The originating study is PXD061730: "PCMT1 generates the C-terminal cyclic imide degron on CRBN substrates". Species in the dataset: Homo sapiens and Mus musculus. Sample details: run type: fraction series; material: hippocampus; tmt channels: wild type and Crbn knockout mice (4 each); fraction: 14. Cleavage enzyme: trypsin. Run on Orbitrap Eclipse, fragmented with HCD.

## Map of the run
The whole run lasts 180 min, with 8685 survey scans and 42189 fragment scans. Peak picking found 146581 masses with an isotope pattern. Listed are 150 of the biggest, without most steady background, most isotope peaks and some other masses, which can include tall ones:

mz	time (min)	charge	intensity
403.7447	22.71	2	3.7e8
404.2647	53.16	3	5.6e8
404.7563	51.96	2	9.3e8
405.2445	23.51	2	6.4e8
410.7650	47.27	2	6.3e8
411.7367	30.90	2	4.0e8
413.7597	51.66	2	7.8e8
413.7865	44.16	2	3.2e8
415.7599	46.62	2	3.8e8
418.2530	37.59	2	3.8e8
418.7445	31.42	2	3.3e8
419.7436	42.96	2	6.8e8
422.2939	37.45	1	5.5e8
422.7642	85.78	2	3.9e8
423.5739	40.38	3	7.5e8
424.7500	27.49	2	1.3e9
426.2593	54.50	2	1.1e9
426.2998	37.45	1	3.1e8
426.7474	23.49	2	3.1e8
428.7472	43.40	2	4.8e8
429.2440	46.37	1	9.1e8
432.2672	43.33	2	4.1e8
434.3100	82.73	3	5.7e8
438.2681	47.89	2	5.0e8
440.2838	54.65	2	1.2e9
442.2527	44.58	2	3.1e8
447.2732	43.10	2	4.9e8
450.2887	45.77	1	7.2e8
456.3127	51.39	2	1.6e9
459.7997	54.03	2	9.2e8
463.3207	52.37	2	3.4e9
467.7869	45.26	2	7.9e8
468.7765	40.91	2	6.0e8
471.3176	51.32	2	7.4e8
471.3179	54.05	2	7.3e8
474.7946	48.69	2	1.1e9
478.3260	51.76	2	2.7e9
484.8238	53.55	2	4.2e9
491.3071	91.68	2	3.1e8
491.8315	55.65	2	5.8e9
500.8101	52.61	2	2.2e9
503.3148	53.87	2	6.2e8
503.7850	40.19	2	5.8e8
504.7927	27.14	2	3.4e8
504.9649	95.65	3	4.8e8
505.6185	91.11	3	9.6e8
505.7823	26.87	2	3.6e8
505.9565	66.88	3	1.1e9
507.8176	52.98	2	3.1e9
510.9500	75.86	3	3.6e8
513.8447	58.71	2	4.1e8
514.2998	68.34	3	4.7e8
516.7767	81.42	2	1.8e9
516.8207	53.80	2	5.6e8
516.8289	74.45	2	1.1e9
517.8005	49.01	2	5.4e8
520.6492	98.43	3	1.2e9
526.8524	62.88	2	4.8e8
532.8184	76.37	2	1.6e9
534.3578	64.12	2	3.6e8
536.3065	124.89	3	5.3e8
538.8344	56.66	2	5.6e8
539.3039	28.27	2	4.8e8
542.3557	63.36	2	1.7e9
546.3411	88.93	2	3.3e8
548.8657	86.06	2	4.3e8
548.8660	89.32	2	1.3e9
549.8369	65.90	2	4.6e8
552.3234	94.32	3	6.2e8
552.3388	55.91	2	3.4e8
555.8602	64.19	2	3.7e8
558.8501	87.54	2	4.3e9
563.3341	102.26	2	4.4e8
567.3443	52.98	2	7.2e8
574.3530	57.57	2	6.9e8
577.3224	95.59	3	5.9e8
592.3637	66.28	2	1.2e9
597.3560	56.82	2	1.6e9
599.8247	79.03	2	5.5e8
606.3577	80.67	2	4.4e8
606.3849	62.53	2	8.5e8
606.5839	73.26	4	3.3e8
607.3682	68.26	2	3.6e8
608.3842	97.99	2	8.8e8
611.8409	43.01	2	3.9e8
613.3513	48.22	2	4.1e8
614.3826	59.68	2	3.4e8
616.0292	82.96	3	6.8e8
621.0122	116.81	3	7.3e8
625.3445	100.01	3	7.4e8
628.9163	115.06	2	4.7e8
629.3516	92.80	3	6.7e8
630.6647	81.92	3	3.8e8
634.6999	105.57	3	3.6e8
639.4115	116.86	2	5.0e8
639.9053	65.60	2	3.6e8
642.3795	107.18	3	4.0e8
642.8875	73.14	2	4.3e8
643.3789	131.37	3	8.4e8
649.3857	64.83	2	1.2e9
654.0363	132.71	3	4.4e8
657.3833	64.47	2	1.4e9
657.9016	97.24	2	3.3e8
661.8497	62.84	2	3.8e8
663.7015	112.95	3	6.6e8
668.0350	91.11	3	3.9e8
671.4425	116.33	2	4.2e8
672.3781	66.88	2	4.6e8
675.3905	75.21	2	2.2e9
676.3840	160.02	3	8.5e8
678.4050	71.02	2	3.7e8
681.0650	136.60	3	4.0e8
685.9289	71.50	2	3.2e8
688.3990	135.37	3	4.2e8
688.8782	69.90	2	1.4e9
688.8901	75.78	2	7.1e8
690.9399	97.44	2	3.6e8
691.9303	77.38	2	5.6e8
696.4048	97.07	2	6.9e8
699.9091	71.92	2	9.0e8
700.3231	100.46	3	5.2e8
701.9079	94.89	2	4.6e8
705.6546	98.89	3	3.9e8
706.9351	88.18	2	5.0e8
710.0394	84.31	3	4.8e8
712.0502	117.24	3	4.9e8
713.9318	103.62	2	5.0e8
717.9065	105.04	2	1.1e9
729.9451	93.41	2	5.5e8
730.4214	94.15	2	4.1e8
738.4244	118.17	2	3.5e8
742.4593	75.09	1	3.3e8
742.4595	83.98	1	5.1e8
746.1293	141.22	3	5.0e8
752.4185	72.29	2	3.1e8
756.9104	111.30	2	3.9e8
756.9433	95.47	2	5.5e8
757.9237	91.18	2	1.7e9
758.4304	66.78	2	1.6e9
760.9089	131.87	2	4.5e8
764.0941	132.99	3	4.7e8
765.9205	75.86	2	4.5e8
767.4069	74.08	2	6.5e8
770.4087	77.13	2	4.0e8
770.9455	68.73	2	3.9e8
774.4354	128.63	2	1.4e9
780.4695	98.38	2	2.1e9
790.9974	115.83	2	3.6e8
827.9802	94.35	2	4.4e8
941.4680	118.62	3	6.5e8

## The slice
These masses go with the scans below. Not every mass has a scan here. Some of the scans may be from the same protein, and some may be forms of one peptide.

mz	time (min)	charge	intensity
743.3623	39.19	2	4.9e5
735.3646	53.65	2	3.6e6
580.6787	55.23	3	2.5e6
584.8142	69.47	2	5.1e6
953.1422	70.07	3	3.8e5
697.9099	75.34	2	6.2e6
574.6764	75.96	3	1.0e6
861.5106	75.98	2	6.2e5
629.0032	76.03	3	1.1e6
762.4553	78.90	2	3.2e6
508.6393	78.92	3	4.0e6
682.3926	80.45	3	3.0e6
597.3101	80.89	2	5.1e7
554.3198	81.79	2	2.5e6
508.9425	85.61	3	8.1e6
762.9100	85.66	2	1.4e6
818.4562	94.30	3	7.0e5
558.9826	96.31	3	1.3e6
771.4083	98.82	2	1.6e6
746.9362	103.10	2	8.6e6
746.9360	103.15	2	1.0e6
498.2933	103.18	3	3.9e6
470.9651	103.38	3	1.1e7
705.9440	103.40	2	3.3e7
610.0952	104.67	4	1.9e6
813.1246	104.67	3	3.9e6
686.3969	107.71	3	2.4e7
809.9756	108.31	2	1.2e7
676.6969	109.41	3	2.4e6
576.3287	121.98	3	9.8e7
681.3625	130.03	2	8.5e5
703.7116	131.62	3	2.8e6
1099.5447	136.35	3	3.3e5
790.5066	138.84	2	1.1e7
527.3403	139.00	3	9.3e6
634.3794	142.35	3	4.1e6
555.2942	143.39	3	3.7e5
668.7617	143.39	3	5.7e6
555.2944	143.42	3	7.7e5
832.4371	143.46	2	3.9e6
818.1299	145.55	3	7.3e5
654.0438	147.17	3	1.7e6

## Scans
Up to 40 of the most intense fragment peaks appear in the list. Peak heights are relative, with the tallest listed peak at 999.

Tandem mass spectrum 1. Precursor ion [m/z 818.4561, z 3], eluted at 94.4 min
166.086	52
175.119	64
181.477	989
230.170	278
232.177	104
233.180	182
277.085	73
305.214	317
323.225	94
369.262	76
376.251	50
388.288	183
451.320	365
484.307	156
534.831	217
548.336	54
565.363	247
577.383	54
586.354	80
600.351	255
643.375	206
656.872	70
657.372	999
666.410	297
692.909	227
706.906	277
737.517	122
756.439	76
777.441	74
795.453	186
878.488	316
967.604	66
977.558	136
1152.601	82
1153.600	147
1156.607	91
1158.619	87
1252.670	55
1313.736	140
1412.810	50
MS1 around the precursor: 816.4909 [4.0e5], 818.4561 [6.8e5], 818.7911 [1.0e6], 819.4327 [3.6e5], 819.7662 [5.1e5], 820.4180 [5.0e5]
Best match: [+304.2071]-K[+304.2071]TETMNVVM[+15.9949]ETNK[+304.2071]
Confidence in the match: very strong
Also possible: none
Protein: Nucleoprotein TPR (Tpr, F6ZDS4)
What each peak is: 277.085: internal M[+15.9949]E; 305.214: tag ion; 369.262: b1++; 451.320: y1+; 484.307: b3++; 534.831: b4++; 548.336: y2-NH3+; 565.363: y2+; 600.351: b5++; 657.372: b6++; 666.410: y3+; 706.906: b7++; 737.517: b1+; 756.439: b8++; 777.441: y4-H2O+; 795.453: y4+; 878.488: y5-CH4SO+; 967.604: b3+; 977.558: y6-CH4SO+; 1313.736: b6+; 1412.810: b7+

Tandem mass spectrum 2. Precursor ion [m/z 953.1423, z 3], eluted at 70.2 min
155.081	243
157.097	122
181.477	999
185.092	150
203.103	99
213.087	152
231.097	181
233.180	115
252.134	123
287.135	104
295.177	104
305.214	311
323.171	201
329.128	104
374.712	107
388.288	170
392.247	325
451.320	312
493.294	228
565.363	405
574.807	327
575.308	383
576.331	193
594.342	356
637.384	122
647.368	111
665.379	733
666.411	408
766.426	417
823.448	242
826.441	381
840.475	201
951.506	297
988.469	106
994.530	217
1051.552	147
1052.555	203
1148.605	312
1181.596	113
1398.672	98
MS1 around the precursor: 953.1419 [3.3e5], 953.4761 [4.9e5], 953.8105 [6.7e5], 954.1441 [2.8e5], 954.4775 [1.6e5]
Best match: [+304.2071]-STTATGQTETDQPSPGPAC[+57.0215]TNK[+304.2071]
Confidence in the match: very strong
Also possible: none
Protein: SUMO1/sentrin specific peptidase 7 (Senp7, Q9CQN9)
What each peak is: 155.081: internal PG; 157.097: internal PS-CO; 185.092: internal PS; 203.103: internal TT; 213.087: internal TE-H2O; 231.097: internal TE; 252.134: internal PGP; 287.135: internal TGQ; 305.214: tag ion; 323.171: internal PGPA; 329.128: internal PAC[+57.0215]; 392.247: b1+; 451.320: y1+; 493.294: b2+; 565.363: y2+; 574.807: y8++; 575.308: y8++ iso1; 576.331: b3-H2O+; 594.342: b3+; 637.384: a4+; 647.368: b4-H2O+; 665.379: b4+; 666.411: y3+; 766.426: b5+; 823.448: b6+; 826.441: y4+; 951.506: b7+; 994.530: y6+; 1051.552: y7+; 1052.555: b8+; 1148.605: y8+; 1181.596: b9+

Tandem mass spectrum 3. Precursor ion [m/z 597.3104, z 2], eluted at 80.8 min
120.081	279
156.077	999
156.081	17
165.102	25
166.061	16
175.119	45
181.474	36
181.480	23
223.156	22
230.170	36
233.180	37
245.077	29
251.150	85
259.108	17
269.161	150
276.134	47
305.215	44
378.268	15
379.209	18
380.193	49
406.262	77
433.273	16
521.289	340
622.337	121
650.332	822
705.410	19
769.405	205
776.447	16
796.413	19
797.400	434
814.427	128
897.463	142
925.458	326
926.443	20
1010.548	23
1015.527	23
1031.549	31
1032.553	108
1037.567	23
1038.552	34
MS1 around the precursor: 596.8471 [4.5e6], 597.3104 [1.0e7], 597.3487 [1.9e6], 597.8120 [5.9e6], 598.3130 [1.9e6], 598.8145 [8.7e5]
Best match: [+304.2071]-TDEFQLH
Confidence in the match: very strong
Also possible: none
Protein: Non-selective voltage-gated ion channel VDAC1 (Vdac1, Q60932)
What each peak is: 120.081: imm F; 156.077: y1+; 245.077: internal DE; 251.150: y2-H2O+; 269.161: y2+; 276.134: internal FQ; 305.215: tag ion; 378.268: a1+; 379.209: y3-H2O+; 380.193: y3-NH3+; 406.262: b1+; 521.289: b2+; 622.337: a3+; 650.332: b3+; 769.405: a4+; 797.400: b4+; 897.463: a5+; 925.458: b5+; 1010.548: a6+; 1038.552: b6+

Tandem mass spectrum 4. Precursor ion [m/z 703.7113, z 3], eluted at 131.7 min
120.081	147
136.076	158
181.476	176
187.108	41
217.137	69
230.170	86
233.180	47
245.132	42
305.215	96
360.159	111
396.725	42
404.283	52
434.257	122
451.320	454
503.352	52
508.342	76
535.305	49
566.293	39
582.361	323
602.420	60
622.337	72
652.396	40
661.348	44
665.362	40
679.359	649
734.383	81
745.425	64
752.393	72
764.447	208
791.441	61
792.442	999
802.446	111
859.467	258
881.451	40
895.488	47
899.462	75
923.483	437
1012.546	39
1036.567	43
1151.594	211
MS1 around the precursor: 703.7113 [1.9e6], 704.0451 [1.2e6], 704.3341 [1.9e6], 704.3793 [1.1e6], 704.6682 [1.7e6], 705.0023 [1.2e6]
Best match: [+304.2071]-ETSGLMLDVGGYMK[+304.2071]
Confidence in the match: very strong
Also possible: none
Protein: Phospholysine phosphohistidine inorganic pyrophosphate phosphatase (Lhpp, Q9D7I5)
What each peak is: 136.076: imm Y; 217.137: internal LM-CO; 245.132: internal LM; 305.215: tag ion; 360.159: internal MLD; 434.257: b1+; 451.320: y1+; 535.305: b2+; 582.361: y2+; 622.337: b3+; 661.348: b4-H2O+; 679.359: b4+; 745.425: y3+; 764.447: a5+; 792.442: b5+; 802.446: y4+; 859.467: y5+; 895.488: a6+; 923.483: b6+; 1036.567: b7+; 1151.594: b8+

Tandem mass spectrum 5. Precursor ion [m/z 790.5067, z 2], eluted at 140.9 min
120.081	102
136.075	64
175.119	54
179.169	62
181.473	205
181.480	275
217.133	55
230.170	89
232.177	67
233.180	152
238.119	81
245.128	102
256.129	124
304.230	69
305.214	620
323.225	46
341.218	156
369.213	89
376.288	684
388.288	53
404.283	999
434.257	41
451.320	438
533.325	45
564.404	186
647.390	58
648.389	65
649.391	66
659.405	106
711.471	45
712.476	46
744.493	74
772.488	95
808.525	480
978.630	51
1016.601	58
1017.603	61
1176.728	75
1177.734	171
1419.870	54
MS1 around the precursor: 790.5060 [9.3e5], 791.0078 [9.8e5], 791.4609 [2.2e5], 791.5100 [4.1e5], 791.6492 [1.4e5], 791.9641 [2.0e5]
Best match: [+304.2071]-VPTGLPFIK[+304.2071]
Confidence in the match: very strong
Also possible: none
Protein: Protein-S-isoprenylcysteine O-methyltransferase (Icmt, Q9EQK7)
What each peak is: 120.081: imm F; 217.133: internal PF-CO; 238.119: internal PTG-H2O; 245.128: internal PF; 256.129: internal PTG; 305.214: tag ion; 369.213: internal PTGL; 376.288: a1+; 404.283: b1+; 451.320: y1+; 564.404: y2+; 659.405: b4+; 711.471: y3+; 744.493: a5+; 772.488: b5+; 808.525: y4+; 978.630: y6+; 1016.601: b7+; 1017.603: b7+ iso1; 1176.728: y8+

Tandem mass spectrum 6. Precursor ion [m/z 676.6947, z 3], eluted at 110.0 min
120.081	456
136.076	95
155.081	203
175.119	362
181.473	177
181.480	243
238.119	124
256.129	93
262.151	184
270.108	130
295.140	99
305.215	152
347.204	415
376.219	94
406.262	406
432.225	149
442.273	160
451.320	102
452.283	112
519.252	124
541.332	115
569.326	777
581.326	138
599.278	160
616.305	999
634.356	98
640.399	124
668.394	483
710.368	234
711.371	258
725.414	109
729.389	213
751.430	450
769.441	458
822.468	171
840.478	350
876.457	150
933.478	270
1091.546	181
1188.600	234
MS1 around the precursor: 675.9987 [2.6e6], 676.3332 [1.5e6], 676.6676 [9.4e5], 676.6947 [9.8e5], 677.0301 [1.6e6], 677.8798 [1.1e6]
Best match: [+304.2071]-TYVTAPGTGFLPGDTAR
Confidence in the match: very strong
Also possible: none
Protein: tRNA N6-adenosine threonylcarbamoyltransferase (Osgep, Q8BWU5)
What each peak is: 120.081: imm F; 136.076: imm Y; 155.081: internal PG; 175.119: y1+; 238.119: internal PGT-H2O; 256.129: internal PGT; 270.108: internal PGD; 305.215: tag ion; 347.204: y3+; 406.262: b1+; 519.252: y5+; 541.332: a2+; 569.326: b2+; 599.278: y6-NH3+; 616.305: y6+; 640.399: a3+; 668.394: b3+; 711.371: y7-H2O+; 729.389: y7+; 751.430: b4-H2O+; 769.441: b4+; 822.468: b5-H2O+; 840.478: b5+; 876.457: y8+; 933.478: y9+; 1091.546: y11+; 1188.600: y12+

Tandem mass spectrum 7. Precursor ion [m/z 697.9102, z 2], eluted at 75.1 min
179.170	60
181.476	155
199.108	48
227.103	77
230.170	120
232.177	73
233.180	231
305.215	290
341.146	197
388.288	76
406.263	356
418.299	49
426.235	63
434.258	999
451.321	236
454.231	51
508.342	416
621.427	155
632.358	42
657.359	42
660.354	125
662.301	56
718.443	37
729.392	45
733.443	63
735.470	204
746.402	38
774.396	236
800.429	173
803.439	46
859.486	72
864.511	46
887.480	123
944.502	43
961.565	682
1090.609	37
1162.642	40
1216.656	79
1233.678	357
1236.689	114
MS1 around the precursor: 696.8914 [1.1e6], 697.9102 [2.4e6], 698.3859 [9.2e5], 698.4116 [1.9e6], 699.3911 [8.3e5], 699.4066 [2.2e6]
Best match: [+304.2071]-EPENLGK[+304.2071]
Confidence in the match: very strong
Also possible: none
Protein: Synaptotagmin-2 (Syt2, P46097)
What each peak is: 199.108: internal PE-CO; 227.103: internal PE; 305.215: tag ion; 341.146: internal PEN; 406.263: a1+; 434.258: b1+; 451.321: y1+; 454.231: internal PENL; 508.342: y2+; 621.427: y3+; 632.358: a3+; 660.354: b3+; 718.443: y4-NH3+; 735.470: y4+; 746.402: a4+; 774.396: b4+; 859.486: a5+; 864.511: y5+; 887.480: b5+; 944.502: b6+; 961.565: y6+

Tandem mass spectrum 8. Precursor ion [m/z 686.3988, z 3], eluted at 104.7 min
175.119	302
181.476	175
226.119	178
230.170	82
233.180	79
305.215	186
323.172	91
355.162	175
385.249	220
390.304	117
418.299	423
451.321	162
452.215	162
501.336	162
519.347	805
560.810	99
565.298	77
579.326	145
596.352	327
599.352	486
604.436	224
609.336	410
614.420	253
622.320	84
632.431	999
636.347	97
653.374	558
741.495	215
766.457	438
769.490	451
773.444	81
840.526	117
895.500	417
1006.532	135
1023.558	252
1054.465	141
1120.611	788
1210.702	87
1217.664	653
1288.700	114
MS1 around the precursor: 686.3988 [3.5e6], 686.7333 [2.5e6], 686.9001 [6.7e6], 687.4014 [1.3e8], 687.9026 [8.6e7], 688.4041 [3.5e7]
Best match: [+304.2071]-LTIHAPPQELGPPVQR
Confidence in the match: very strong
Also possible: none
Protein: Nucleoprotein TPR (Tpr, F6ZDS4)
What each peak is: 175.119: y1+; 226.119: internal PQ; 305.215: tag ion; 323.172: internal PPQ; 355.162: internal PQE; 385.249: b4++; 390.304: a1+; 418.299: b1+; 452.215: internal PPQE; 501.336: b2-H2O+; 519.347: b2+; 560.810: y10++; 565.298: internal PPQEL; 579.326: y5-NH3+; 596.352: y5+; 604.436: a3+; 609.336: y11++; 614.420: b3-H2O+; 622.320: internal PPQELG; 632.431: b3+; 636.347: y6-NH3+; 653.374: y6+; 741.495: a4+; 766.457: y7+; 769.490: b4+; 840.526: b5+; 895.500: y8+; 1006.532: y9-NH3+; 1023.558: y9+; 1120.611: y10+; 1217.664: y11+; 1288.700: y12+

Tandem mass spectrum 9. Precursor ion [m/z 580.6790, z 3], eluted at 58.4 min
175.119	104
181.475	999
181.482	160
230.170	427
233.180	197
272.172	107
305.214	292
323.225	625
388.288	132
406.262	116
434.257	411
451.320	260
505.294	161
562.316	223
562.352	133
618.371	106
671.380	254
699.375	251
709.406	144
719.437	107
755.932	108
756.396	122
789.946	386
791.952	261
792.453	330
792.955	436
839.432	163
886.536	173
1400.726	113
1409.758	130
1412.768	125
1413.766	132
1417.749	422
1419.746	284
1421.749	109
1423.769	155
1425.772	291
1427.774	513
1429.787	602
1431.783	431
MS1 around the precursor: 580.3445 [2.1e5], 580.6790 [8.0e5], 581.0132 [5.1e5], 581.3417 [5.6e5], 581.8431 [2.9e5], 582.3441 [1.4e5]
Best match: no peptide assigned

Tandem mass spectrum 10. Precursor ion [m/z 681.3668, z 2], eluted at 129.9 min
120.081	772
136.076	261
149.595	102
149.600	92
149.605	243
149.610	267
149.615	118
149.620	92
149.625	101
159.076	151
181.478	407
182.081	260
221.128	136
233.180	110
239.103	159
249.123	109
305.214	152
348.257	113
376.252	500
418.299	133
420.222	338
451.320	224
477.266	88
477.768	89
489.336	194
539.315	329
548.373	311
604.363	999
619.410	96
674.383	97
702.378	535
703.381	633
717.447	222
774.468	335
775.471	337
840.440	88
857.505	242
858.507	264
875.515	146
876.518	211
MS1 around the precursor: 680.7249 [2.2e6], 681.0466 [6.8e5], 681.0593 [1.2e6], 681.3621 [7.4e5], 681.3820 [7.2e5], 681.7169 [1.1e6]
Best match: [+304.2071]-ALDLGTFTGY
Confidence in the match: very strong
Also possible: none
Protein: Catechol O-methyltransferase domain-containing protein 1 (Comtd1, Q8BIG7)
What each peak is: 120.081: imm F; 136.076: imm Y; 159.076: internal GT; 182.081: y1+; 221.128: internal TF-CO; 239.103: y2+; 249.123: internal TF; 305.214: tag ion; 348.257: a1+; 376.252: b1+; 489.336: b2+; 604.363: b3+; 717.447: b4+; 774.468: b5+; 775.471: b5+ iso1; 857.505: b6-H2O+; 858.507: b6-H2O+ iso1; 875.515: b6+

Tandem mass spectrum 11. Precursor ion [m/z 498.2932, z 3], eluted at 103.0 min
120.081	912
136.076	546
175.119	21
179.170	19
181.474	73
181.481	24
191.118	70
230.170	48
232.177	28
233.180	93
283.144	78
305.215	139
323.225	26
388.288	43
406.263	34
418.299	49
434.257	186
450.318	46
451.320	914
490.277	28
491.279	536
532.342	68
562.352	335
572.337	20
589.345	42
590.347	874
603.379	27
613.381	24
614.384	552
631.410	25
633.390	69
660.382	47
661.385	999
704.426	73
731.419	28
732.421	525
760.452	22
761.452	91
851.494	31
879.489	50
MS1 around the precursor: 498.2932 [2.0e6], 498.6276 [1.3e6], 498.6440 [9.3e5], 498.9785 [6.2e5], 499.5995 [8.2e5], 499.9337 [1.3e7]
Best match: [+304.2071]-EGVAAFYK[+304.2071]
Confidence in the match: very strong
Also possible: none
Protein: Mitochondrial adenyl nucleotide antiporter SLC25A25 (Slc25a25, A2ASZ8)
What each peak is: 120.081: imm F; 136.076: imm Y; 305.215: tag ion; 406.263: a1+; 434.257: b1+; 451.320: y1+; 491.279: b2+; 562.352: a3+; 572.337: b3-H2O+; 590.347: b3+; 614.384: y2+; 633.390: a4+; 661.385: b4+; 704.426: a5+; 732.421: b5+; 761.452: y3+; 851.494: a6+; 879.489: b6+

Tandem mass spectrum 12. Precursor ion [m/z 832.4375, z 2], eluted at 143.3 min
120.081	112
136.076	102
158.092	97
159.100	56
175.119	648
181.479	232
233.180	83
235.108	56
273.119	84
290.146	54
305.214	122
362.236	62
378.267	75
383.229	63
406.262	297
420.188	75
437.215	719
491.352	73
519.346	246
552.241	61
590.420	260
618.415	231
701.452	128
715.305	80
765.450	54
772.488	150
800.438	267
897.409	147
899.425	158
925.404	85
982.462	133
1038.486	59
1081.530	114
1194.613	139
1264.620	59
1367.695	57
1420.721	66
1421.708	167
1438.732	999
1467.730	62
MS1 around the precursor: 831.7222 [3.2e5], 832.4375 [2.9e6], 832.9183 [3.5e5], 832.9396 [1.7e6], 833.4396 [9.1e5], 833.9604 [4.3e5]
Best match: [+304.2071]-TLVM[+15.9949]AIYDFDR
Confidence in the match: very strong
Also possible: none
Protein: Synaptotagmin-2 (Syt2, P46097)
What each peak is: 120.081: imm F; 136.076: imm Y; 158.092: y1-NH3+; 175.119: y1+; 273.119: y2-NH3+; 290.146: y2+; 305.214: tag ion; 378.267: a1+; 406.262: b1+; 420.188: y3-NH3+; 437.215: y3+; 491.352: a2+; 519.346: b2+; 552.241: y4+; 590.420: a3+; 618.415: b3+; 701.452: b4-CH4SO+; 715.305: y5+; 765.450: b4+; 772.488: b5-CH4SO+; 800.438: p-CH4SO++; 899.425: y7+; 982.462: y8-CH4SO+; 1081.530: y9-CH4SO+; 1194.613: y10-CH4SO+

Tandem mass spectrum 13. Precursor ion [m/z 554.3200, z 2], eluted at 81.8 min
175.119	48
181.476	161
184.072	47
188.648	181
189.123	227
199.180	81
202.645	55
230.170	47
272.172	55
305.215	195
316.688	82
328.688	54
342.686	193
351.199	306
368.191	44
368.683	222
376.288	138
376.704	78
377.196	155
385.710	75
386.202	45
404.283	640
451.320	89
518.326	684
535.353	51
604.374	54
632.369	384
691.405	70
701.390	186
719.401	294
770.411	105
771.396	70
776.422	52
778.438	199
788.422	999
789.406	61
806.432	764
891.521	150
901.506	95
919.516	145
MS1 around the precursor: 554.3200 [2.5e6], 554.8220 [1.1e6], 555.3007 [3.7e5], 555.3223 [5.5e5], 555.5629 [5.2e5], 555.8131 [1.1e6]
Best match: [+304.2071]-VNNSSLIG
Confidence in the match: very strong
Also possible: none
Protein: Non-selective voltage-gated ion channel VDAC1 (Vdac1, Q60932) (or a close relative)
What each peak is: 189.123: y2+; 305.215: tag ion; 376.288: a1+; 404.283: b1+; 518.326: b2+; 604.374: a3+; 632.369: b3+; 691.405: a4+; 701.390: b4-H2O+; 719.401: b4+; 778.438: a5+; 788.422: b5-H2O+; 789.406: b5-NH3+; 806.432: b5+; 891.521: a6+; 901.506: b6-H2O+; 919.516: b6+

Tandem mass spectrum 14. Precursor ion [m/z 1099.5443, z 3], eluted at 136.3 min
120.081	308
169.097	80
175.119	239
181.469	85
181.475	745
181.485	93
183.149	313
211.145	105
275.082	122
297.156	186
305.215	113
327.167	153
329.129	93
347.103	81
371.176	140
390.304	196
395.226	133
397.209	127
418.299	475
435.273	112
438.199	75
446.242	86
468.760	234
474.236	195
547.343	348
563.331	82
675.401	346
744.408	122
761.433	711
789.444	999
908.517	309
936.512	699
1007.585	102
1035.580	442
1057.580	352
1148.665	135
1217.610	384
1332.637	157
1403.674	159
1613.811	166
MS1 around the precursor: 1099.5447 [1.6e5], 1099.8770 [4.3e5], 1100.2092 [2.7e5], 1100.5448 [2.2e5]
Best match: [+304.2071]-IEQNFVLNC[+57.0215]TC[+57.0215]PIADC[+57.0215]PAQPTGAFIR
Confidence in the match: very strong
Also possible: none
Protein: Cullin-9 (Cul9, Q80TT8)
What each peak is: 120.081: imm F; 169.097: internal PA; 175.119: y1+; 183.149: internal PI-CO; 211.145: internal PI; 275.082: internal NC[+57.0215]; 297.156: internal PAQ; 305.215: tag ion; 327.167: internal QPT; 329.129: internal C[+57.0215]PA; 347.103: internal ADC[+57.0215]; 371.176: internal C[+57.0215]PI; 390.304: a1+; 397.209: internal PIAD; 418.299: b1+; 435.273: y3+; 474.236: internal PTGAF; 547.343: b2+; 563.331: y5+; 675.401: b3+; 744.408: y7-NH3+; 761.433: y7+; 789.444: b4+; 908.517: a5+; 936.512: b5+; 1007.585: a6+; 1035.580: b6+; 1057.580: y10+; 1148.665: b7+; 1217.610: y11+; 1332.637: y12+; 1403.674: y13+; 1613.811: y15+

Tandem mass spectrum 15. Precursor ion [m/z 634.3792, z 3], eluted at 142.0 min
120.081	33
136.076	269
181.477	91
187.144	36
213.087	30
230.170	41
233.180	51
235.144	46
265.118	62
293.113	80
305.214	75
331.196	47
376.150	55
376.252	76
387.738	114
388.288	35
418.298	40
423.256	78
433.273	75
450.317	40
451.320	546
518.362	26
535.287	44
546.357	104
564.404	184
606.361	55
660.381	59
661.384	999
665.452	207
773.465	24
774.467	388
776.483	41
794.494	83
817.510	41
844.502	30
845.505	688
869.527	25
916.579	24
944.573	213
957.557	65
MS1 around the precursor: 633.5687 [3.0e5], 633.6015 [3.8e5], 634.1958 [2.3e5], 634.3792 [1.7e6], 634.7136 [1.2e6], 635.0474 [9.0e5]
Best match: [+304.2071]-AGIDLAVYETLK[+304.2071]
Confidence in the match: very strong
Also possible: none
Protein: Mitochondrial adenyl nucleotide antiporter SLC25A25 (Slc25a25, A2ASZ8) (or a close relative)
What each peak is: 136.076: imm Y; 265.118: internal YE-CO; 293.113: internal YE; 305.214: tag ion; 376.252: b1+; 433.273: b2+; 451.320: y1+; 518.362: a3+; 546.357: b3+; 564.404: y2+; 661.384: b4+; 665.452: y3+; 774.467: b5+; 776.483: y4-H2O+; 794.494: y4+; 817.510: a6+; 845.505: b6+; 916.579: a7+; 944.573: b7+; 957.557: y5+

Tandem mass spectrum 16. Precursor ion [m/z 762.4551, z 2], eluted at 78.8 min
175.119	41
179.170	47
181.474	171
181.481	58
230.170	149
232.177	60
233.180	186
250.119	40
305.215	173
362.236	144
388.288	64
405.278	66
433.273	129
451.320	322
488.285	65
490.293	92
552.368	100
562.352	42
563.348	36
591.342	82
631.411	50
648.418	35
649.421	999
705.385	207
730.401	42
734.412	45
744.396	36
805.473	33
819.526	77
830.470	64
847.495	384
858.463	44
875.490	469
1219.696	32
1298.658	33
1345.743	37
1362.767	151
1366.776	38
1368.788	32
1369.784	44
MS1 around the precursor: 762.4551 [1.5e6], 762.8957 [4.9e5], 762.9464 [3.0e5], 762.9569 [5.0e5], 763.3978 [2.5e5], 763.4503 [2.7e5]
Best match: [+304.2071]-GAGTNGLPTK[+304.2071]
Confidence in the match: very strong
Also possible: none
Protein: UPF0729 protein C18orf32 homolog (Q91WE4)
What each peak is: 305.215: tag ion; 362.236: b1+; 405.278: a2+; 433.273: b2+; 451.320: y1+; 490.293: b3+; 552.368: y2+; 563.348: a4+; 591.342: b4+; 631.411: y3-H2O+; 649.421: y3+; 705.385: b5+; 744.396: b6-H2O+; 819.526: y5+; 847.495: a7+; 858.463: b7-NH3+; 875.490: b7+

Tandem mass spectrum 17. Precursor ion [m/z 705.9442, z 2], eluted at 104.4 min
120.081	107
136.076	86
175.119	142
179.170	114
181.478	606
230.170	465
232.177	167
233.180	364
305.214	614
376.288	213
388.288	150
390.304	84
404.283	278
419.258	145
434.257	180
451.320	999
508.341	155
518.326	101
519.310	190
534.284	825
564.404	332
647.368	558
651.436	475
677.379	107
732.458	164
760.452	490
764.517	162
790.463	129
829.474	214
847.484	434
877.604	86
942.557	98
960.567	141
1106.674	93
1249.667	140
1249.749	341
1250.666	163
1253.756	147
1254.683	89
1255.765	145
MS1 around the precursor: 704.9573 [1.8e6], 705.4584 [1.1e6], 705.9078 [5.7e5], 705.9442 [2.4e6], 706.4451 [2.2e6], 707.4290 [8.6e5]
Best match: [+304.2071]-NDLISIK[+304.2071]
Confidence in the match: strong
Also possible: none
What each peak is: 305.214: tag ion; 419.258: b1+; 451.320: y1+; 534.284: b2+; 564.404: y2+; 647.368: b3+; 651.436: y3+; 732.458: a4+; 760.452: b4+; 764.517: y4+; 829.474: b5-H2O+; 847.484: b5+; 877.604: y5+; 942.557: b6-H2O+; 960.567: b6+

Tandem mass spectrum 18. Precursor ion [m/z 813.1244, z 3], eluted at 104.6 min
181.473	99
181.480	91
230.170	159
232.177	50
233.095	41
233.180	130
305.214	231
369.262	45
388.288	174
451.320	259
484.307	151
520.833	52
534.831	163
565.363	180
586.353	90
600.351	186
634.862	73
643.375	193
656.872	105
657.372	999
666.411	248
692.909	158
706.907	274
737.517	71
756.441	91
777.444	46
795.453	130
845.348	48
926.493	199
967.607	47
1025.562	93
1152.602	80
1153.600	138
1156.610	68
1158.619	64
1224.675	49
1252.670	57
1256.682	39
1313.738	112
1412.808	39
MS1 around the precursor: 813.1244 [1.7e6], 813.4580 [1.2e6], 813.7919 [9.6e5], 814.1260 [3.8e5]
Compared with scan 1, the neutral mass is about 16.00 Da lighter. Shared peaks include scan 1's b6++, b7+, b7++, b8++, y1+, y2+, y3+ and y4+.
Best match: [+304.2071]-K[+304.2071]TETMNVVMETNK[+304.2071]
Confidence in the match: very strong
Also possible: none
Protein: Nucleoprotein TPR (Tpr, F6ZDS4)
What each peak is: 233.095: internal TM; 305.214: tag ion; 369.262: b1++; 451.320: y1+; 484.307: b3++; 534.831: b4++; 565.363: y2+; 600.351: b5++; 657.372: b6++; 666.411: y3+; 706.907: b7++; 737.517: b1+; 756.441: b8++; 777.444: y4-H2O+; 795.453: y4+; 926.493: y5+; 967.607: b3+; 1025.562: y6+; 1313.738: b6+; 1412.808: b7+

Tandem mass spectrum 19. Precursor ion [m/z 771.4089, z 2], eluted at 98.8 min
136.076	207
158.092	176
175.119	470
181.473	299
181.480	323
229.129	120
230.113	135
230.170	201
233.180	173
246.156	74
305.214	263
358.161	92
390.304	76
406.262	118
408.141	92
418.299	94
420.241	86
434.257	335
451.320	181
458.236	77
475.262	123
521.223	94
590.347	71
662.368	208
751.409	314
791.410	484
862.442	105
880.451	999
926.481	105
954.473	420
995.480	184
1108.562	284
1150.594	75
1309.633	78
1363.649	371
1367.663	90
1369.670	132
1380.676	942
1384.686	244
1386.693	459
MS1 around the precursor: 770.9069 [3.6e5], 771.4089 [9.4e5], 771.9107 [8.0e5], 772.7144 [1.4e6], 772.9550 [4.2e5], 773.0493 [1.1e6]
Best match: [+304.2071]-EIDEYITQAR
Confidence in the match: very strong
Also possible: none
Protein: Receptor expression-enhancing protein 2 (Reep2, Q8VCD6)
What each peak is: 136.076: imm Y; 158.092: y1-NH3+; 175.119: y1+; 229.129: y2-NH3+; 230.113: internal TQ; 246.156: y2+; 305.214: tag ion; 358.161: internal IDE; 406.262: a1+; 408.141: internal DEY; 434.257: b1+; 458.236: y4-NH3+; 475.262: y4+; 521.223: internal IDEY; 662.368: b3+; 751.409: y6+; 791.410: b4+; 862.442: y7-H2O+; 880.451: y7+; 926.481: a5+; 954.473: b5+; 995.480: y8+; 1108.562: y9+; 1150.594: b7-H2O+

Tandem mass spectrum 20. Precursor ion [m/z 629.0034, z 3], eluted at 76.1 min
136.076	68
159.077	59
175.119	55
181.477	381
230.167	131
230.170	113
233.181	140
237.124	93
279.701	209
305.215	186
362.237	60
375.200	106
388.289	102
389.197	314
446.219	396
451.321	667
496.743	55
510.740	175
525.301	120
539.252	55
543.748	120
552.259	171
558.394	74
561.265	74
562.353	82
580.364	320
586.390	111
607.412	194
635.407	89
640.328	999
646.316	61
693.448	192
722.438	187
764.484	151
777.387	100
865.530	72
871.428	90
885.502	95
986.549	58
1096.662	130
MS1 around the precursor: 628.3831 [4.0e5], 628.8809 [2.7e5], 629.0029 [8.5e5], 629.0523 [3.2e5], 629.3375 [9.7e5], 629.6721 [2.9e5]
Best match: [+304.2071]-GYN[+0.9840]HNETALEK[+304.2071]
Confidence in the match: very strong
Also possible: none
Protein: Adhesion G protein-coupled receptor L3 (Adgrl3, Q80TS3)
What each peak is: 136.076: imm Y; 305.215: tag ion; 362.237: b1+; 389.197: b4++; 446.219: b5++; 451.321: y1+; 510.740: b6++; 525.301: b2+; 552.259: b7-H2O++; 561.265: b7++; 562.353: y2-H2O+; 580.364: y2+; 640.328: b3+; 693.448: y3+; 764.484: y4+; 777.387: b4+; 865.530: y5+

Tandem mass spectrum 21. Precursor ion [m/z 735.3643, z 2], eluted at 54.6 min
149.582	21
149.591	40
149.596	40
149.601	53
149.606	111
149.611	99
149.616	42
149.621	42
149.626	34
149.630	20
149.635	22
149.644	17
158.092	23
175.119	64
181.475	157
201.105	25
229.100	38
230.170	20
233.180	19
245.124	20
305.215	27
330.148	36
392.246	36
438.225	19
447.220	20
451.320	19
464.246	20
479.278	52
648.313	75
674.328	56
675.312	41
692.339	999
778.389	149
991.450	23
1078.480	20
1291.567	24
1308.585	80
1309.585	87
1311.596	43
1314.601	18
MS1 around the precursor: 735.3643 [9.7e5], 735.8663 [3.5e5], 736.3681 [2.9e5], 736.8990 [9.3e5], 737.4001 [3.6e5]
Best match: [+304.2071]-SSPSDPMTTSR
Confidence in the match: very strong
Also possible: none
Protein: RNA-binding protein Nova-1 (Nova1, Q9JKN6)
What each peak is: 158.092: y1-NH3+; 175.119: y1+; 201.105: internal PM-CO; 229.100: internal PM; 245.124: y2-NH3+; 305.215: tag ion; 330.148: internal PMT; 392.246: b1+; 447.220: y4-NH3+; 464.246: y4+; 479.278: b2+; 674.328: y6-H2O+; 675.312: y6-NH3+; 692.339: y6+; 778.389: b5+; 991.450: y9+; 1078.480: y10+

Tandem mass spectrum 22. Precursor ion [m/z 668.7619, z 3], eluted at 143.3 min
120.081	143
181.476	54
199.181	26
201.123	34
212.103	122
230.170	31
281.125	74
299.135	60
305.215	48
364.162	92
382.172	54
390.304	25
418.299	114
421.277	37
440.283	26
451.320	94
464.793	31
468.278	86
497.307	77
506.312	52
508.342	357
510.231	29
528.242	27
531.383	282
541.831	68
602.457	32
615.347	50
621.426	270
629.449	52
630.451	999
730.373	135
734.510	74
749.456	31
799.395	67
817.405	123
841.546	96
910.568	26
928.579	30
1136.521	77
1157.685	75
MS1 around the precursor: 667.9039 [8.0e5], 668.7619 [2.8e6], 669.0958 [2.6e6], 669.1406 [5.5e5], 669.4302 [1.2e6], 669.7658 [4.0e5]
Best match: [+304.2071]-IIVPNSTAGLIIGK[+304.2071]
Confidence in the match: moderate
Also possible: [+304.2071]-LIVPNSTAGLIIGK[+304.2071] (very weak)
Protein: RNA-binding protein Nova-1 (Nova1, Q9JKN6) (or a close relative)
What each peak is under the best match: 212.103: internal PN; 281.125: internal PNS-H2O; 299.135: internal PNS; 305.215: tag ion; 390.304: a1+; 418.299: b1+; 451.320: y1+; 508.342: y2+; 528.242: internal PNSTAG; 531.383: b2+; 602.457: a3+; 621.426: y3+; 630.451: b3+; 734.510: y4+; 841.546: b5+; 910.568: b6-H2O+; 928.579: b6+; 1157.685: b9+

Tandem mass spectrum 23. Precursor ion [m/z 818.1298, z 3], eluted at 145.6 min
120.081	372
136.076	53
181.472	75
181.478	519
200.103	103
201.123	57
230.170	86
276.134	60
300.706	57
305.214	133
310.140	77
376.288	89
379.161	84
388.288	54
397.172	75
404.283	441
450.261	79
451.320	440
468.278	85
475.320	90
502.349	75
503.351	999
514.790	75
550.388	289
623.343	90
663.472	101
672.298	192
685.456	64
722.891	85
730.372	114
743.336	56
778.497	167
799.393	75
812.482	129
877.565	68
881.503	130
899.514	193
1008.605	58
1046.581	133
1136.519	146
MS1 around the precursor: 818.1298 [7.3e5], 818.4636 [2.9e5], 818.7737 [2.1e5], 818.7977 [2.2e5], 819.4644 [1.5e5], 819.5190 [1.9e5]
Best match: [+304.2071]-VVPPDSFQAQAMVDIVK[+304.2071]
Confidence in the match: very strong
Also possible: none
Protein: Metabotropic glutamate receptor 7 (Grm7, Q68ED2)
What each peak is: 120.081: imm F; 200.103: internal QA; 276.134: internal FQ; 305.214: tag ion; 310.140: internal PPD; 376.288: a1+; 397.172: internal PPDS; 404.283: b1+; 451.320: y1+; 503.351: b2+; 550.388: y2+; 663.472: y3+; 672.298: internal PPDSFQ; 778.497: y4+; 812.482: b5+; 877.565: y5+; 881.503: b6-H2O+; 899.514: b6+; 1008.605: y6+; 1046.581: b7+

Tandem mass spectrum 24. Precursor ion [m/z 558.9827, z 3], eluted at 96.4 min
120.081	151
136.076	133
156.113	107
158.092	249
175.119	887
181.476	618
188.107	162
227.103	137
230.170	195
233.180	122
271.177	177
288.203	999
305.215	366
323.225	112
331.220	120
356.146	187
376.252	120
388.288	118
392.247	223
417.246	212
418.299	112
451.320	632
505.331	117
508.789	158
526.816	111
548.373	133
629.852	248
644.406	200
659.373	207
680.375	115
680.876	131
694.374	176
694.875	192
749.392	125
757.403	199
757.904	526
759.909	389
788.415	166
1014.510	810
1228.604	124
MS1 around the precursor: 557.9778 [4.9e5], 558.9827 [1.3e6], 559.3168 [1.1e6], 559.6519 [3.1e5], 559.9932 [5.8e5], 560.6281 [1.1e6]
Best match: [+304.2071]-SLRPEEIEELR
Confidence in the match: very strong
Also possible: none
Protein: Calcium-binding protein 1 (Cabp1, Q9JLK7)
What each peak is: 158.092: y1-NH3+; 175.119: y1+; 227.103: internal PE; 271.177: y2-NH3+; 288.203: y2+; 305.215: tag ion; 331.220: b3++; 356.146: internal PEE; 392.247: b1+; 417.246: y3+; 505.331: b2+; 508.789: b6++; 629.852: b8++; 644.406: b3-NH3+; 659.373: y5+; 694.374: b9++; 694.875: b9++ iso1; 788.415: y6+; 1014.510: y8+

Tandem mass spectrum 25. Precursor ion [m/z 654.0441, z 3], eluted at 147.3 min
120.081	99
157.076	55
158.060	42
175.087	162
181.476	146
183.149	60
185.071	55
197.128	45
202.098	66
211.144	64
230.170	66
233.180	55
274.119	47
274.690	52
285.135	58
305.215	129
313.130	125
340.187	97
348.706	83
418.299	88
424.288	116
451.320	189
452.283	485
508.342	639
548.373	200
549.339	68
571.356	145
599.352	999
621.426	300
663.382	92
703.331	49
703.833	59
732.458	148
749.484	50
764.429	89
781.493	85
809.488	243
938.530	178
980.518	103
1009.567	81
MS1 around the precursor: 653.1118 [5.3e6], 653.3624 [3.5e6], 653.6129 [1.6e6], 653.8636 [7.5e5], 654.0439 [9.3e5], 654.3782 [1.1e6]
Best match: [+304.2071]-FFPLESWQIGK[+304.2071]
Confidence in the match: very strong
Also possible: none
Protein: D-dopachrome decarboxylase (DDT, P30046, Homo sapiens)
What each peak is: 120.081: imm F; 183.149: internal PL-CO; 211.144: internal PL; 274.119: internal SW; 305.215: tag ion; 340.187: internal PLE; 424.288: a1+; 451.320: y1+; 452.283: b1+; 508.342: y2+; 571.356: a2+; 599.352: b2+; 621.426: y3+; 732.458: y4-NH3+; 749.484: y4+; 781.493: a4+; 809.488: b4+; 938.530: b5+

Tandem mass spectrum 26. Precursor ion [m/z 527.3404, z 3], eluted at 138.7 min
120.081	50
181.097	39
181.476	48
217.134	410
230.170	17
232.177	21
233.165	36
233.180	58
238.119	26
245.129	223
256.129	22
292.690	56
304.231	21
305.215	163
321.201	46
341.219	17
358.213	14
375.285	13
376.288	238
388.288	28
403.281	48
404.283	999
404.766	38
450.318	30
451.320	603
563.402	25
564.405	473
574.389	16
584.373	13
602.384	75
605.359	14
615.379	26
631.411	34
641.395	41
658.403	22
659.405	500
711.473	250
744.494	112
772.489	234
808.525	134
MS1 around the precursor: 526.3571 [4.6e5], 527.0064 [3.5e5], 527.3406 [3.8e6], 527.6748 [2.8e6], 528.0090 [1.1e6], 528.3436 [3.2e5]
Same neutral mass as scan 5, in a different charge state, but 2 min earlier. Recurring here: that scan's b1+, b4+, b5+, y1+, y2+, y3+ and y4+.
Best match: [+304.2071]-VPTGLPFIK[+304.2071]
Confidence in the match: very strong
Also possible: none
Protein: Protein-S-isoprenylcysteine O-methyltransferase (Icmt, Q9EQK7)
What each peak is: 120.081: imm F; 217.134: internal PF-CO; 238.119: internal PTG-H2O; 245.129: internal PF; 256.129: internal PTG; 305.215: tag ion; 358.213: internal LPF; 376.288: a1+; 404.283: b1+; 404.766: y4++; 451.320: y1+; 564.405: y2+; 574.389: a3+; 584.373: b3-H2O+; 602.384: b3+; 631.411: a4+; 641.395: b4-H2O+; 659.405: b4+; 711.473: y3+; 744.494: a5+; 772.489: b5+; 808.525: y4+

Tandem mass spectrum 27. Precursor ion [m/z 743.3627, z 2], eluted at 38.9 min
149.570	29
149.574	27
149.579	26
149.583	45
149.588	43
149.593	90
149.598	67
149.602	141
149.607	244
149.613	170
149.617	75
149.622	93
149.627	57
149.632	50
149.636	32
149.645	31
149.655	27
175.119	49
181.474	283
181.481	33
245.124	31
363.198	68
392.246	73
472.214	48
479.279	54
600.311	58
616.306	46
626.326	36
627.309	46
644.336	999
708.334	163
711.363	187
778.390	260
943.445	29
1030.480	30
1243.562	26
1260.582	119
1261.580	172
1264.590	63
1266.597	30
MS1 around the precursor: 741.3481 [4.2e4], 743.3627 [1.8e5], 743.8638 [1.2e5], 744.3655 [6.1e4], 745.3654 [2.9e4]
Relative to scan 21, this peptide measures about 16.00 Da heavier. The peaks in common include that scan's b1+, b2+, b5+ and y1+. Moved by the same mass: scan 21's y6+ to 708.334.
Best match: [+304.2071]-SSPSDPM[+15.9949]TTSR
Confidence in the match: very strong
Also possible: none
Protein: RNA-binding protein Nova-1 (Nova1, Q9JKN6)
What each peak is: 175.119: y1+; 245.124: y2-NH3+; 363.198: y3+; 392.246: b1+; 479.279: b2+; 644.336: y6-CH4SO+; 708.334: y6+; 711.363: p-CH4SO++; 778.390: b5+; 943.445: y9-CH4SO+; 1030.480: y10-CH4SO+

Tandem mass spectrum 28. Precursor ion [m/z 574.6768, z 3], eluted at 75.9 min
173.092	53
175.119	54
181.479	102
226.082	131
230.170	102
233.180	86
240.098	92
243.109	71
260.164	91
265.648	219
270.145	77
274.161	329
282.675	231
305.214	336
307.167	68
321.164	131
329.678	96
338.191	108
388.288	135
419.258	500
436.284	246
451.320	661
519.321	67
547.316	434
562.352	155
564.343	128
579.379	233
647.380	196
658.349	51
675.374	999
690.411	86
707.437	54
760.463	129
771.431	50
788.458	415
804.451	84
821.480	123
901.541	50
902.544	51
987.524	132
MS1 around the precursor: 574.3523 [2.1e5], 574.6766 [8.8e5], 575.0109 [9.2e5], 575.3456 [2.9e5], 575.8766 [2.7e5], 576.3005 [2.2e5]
Best match: [+304.2071]-NQQLINQQK[+304.2071]
Confidence in the match: very strong
Also possible: none
Protein: Nucleoprotein TPR (Tpr, F6ZDS4)
What each peak is: 243.109: internal NQ; 305.214: tag ion; 419.258: b1+; 451.320: y1+; 519.321: a2+; 547.316: b2+; 562.352: y2-NH3+; 579.379: y2+; 647.380: a3+; 658.349: b3-NH3+; 675.374: b3+; 690.411: y3-NH3+; 707.437: y3+; 760.463: a4+; 771.431: b4-NH3+; 788.458: b4+; 804.451: y4-NH3+; 821.480: y4+; 901.541: b5+; 902.544: b5+ iso1

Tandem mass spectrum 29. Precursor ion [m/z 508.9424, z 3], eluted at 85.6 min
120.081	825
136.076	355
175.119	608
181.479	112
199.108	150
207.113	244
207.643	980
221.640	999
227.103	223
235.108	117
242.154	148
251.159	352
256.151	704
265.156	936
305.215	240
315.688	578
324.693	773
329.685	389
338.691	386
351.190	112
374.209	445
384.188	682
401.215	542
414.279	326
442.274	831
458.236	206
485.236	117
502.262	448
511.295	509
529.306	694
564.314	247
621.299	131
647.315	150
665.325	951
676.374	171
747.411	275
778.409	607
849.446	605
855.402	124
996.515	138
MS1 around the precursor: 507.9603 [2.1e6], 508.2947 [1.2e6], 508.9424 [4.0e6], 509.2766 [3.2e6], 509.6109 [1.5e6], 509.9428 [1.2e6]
Best match: [+304.2071]-HSFALYTPER
Confidence in the match: very strong
Also possible: none
Protein: Tectonin beta-propeller repeat-containing protein 1 (Tecpr1, Q80VP0)
What each peak is: 120.081: imm F; 136.076: imm Y; 175.119: y1+; 199.108: internal TP; 207.113: internal SF-CO; 221.640: b1++; 227.103: internal PE; 235.108: internal SF; 256.151: b2-H2O++; 265.156: b2++; 305.215: tag ion; 329.685: b3-H2O++; 338.691: b3++; 374.209: b4++; 384.188: y3-NH3+; 401.215: y3+; 414.279: a1+; 442.274: b1+; 485.236: y4-NH3+; 502.262: y4+; 511.295: b2-H2O+; 529.306: b2+; 647.315: y5-H2O+; 665.325: y5+; 676.374: b3+; 747.411: b4+; 778.409: y6+; 849.446: y7+; 996.515: y8+

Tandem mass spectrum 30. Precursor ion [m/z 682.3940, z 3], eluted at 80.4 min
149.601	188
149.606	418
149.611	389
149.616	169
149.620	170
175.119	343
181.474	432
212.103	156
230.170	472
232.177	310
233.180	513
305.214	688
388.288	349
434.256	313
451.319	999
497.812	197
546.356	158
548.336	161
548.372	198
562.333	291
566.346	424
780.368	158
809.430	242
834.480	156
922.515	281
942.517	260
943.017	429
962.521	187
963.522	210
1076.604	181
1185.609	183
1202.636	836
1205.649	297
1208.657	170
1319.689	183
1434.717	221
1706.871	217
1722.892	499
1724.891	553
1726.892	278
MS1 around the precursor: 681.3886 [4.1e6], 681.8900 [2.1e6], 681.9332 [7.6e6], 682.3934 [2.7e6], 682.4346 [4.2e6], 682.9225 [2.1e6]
Best match: [+304.2071]-EK[+304.2071]QELQDDK[+304.2071]
Confidence in the match: very strong
Also possible: none
Protein: Nucleoprotein TPR (Tpr, F6ZDS4)
What each peak is: 305.214: tag ion; 434.256: b1+; 451.319: y1+; 497.812: b3++; 548.336: y2-H2O+; 562.333: b4++; 566.346: y2+; 809.430: y4+; 922.515: y5+

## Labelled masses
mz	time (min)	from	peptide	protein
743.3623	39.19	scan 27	[+304.2071]-SSPSDPM[+15.9949]TTSR	Nova1
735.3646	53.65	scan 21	[+304.2071]-SSPSDPMTTSR	Nova1
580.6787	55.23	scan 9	no label	-
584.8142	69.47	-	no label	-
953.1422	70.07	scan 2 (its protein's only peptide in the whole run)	[+304.2071]-STTATGQTETDQPSPGPAC[+57.0215]TNK[+304.2071]	Senp7 (rests on one peptide)
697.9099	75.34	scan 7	[+304.2071]-EPENLGK[+304.2071]	Syt2
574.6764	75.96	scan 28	[+304.2071]-NQQLINQQK[+304.2071]	Tpr
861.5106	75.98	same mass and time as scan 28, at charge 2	[+304.2071]-NQQLINQQK[+304.2071]	Tpr
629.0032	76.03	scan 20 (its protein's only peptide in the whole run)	[+304.2071]-GYN[+0.9840]HNETALEK[+304.2071]	Adgrl3 (rests on one peptide)
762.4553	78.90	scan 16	[+304.2071]-GAGTNGLPTK[+304.2071]	UPF0729 protein C18orf32 homolog (Q91WE4)
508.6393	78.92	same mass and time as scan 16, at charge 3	[+304.2071]-GAGTNGLPTK[+304.2071]	UPF0729 protein C18orf32 homolog (Q91WE4)
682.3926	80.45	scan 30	[+304.2071]-EK[+304.2071]QELQDDK[+304.2071]	Tpr
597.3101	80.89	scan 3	[+304.2071]-TDEFQLH	Vdac1
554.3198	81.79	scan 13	[+304.2071]-VNNSSLIG	Vdac1 (or a close relative)
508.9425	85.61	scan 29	[+304.2071]-HSFALYTPER	Tecpr1
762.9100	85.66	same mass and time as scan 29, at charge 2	[+304.2071]-HSFALYTPER	Tecpr1
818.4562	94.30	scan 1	[+304.2071]-K[+304.2071]TETMNVVM[+15.9949]ETNK[+304.2071]	Tpr
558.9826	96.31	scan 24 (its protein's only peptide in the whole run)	[+304.2071]-SLRPEEIEELR	Cabp1 (rests on one peptide)
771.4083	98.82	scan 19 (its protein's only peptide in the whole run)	[+304.2071]-EIDEYITQAR	Reep2 (rests on one peptide)
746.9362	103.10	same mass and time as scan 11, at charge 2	[+304.2071]-EGVAAFYK[+304.2071]	Slc25a25
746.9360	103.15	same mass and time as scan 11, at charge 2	[+304.2071]-EGVAAFYK[+304.2071]	Slc25a25
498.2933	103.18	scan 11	[+304.2071]-EGVAAFYK[+304.2071]	Slc25a25
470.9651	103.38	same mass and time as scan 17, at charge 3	[+304.2071]-NDLISIK[+304.2071]	-
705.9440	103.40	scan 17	[+304.2071]-NDLISIK[+304.2071]	-
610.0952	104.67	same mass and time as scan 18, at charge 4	[+304.2071]-K[+304.2071]TETMNVVMETNK[+304.2071]	Tpr
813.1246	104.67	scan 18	[+304.2071]-K[+304.2071]TETMNVVMETNK[+304.2071]	Tpr
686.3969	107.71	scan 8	[+304.2071]-LTIHAPPQELGPPVQR	Tpr
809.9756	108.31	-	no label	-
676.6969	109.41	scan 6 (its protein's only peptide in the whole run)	[+304.2071]-TYVTAPGTGFLPGDTAR	Osgep (rests on one peptide)
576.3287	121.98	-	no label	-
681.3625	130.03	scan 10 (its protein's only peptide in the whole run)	[+304.2071]-ALDLGTFTGY	Comtd1 (rests on one peptide)
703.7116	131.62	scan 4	[+304.2071]-ETSGLMLDVGGYMK[+304.2071]	Lhpp
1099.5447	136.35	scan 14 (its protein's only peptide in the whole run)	[+304.2071]-IEQNFVLNC[+57.0215]TC[+57.0215]PIADC[+57.0215]PAQPTGAFIR	Cul9 (rests on one peptide)
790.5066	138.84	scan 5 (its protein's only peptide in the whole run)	[+304.2071]-VPTGLPFIK[+304.2071]	Icmt (rests on one peptide)
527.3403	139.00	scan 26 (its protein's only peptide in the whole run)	[+304.2071]-VPTGLPFIK[+304.2071]	Icmt (rests on one peptide)
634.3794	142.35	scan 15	[+304.2071]-AGIDLAVYETLK[+304.2071]	Slc25a25 (or a close relative)
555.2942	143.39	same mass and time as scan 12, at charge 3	[+304.2071]-TLVM[+15.9949]AIYDFDR	Syt2
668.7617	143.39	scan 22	[+304.2071]-IIVPNSTAGLIIGK[+304.2071] (I or L uncertain)	Nova1 (or a close relative)
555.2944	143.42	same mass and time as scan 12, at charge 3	[+304.2071]-TLVM[+15.9949]AIYDFDR	Syt2
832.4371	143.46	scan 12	[+304.2071]-TLVM[+15.9949]AIYDFDR	Syt2
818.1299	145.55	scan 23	[+304.2071]-VVPPDSFQAQAMVDIVK[+304.2071]	Grm7
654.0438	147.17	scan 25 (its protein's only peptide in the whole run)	[+304.2071]-FFPLESWQIGK[+304.2071]	DDT (rests on one peptide)

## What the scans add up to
- Scans 1, 8, 18, 28 and 30: 4 peptides of Nucleoprotein TPR (Tpr, F6ZDS4). These scans cover residues 1088-1096, 1339-1351, 1413-1421 and 2153-2168 of its 2431 residues.
- Scans 3 and 13: 2 peptides of Non-selective voltage-gated ion channel VDAC1 (Vdac1, Q60932). These scans cover residues 188-194 and 250-257 of its 296 residues. 1 of the peptides could also come from a close relative.
- Scans 7 and 12: 2 peptides of Synaptotagmin-2 (Syt2, P46097). These scans cover residues 139-145 and 224-234 of its 422 residues.
- Scans 11 and 15: 2 peptides of Mitochondrial adenyl nucleotide antiporter SLC25A25 (Slc25a25, A2ASZ8). These scans cover residues 330-337 and 350-361 of its 469 residues. 1 of the peptides could also come from a close relative.
- Scans 21, 22 and 27: 2 peptides of RNA-binding protein Nova-1 (Nova1, Q9JKN6). These scans cover residues 160-170 and 176-189 of its 507 residues. 1 of the peptides could also come from a close relative.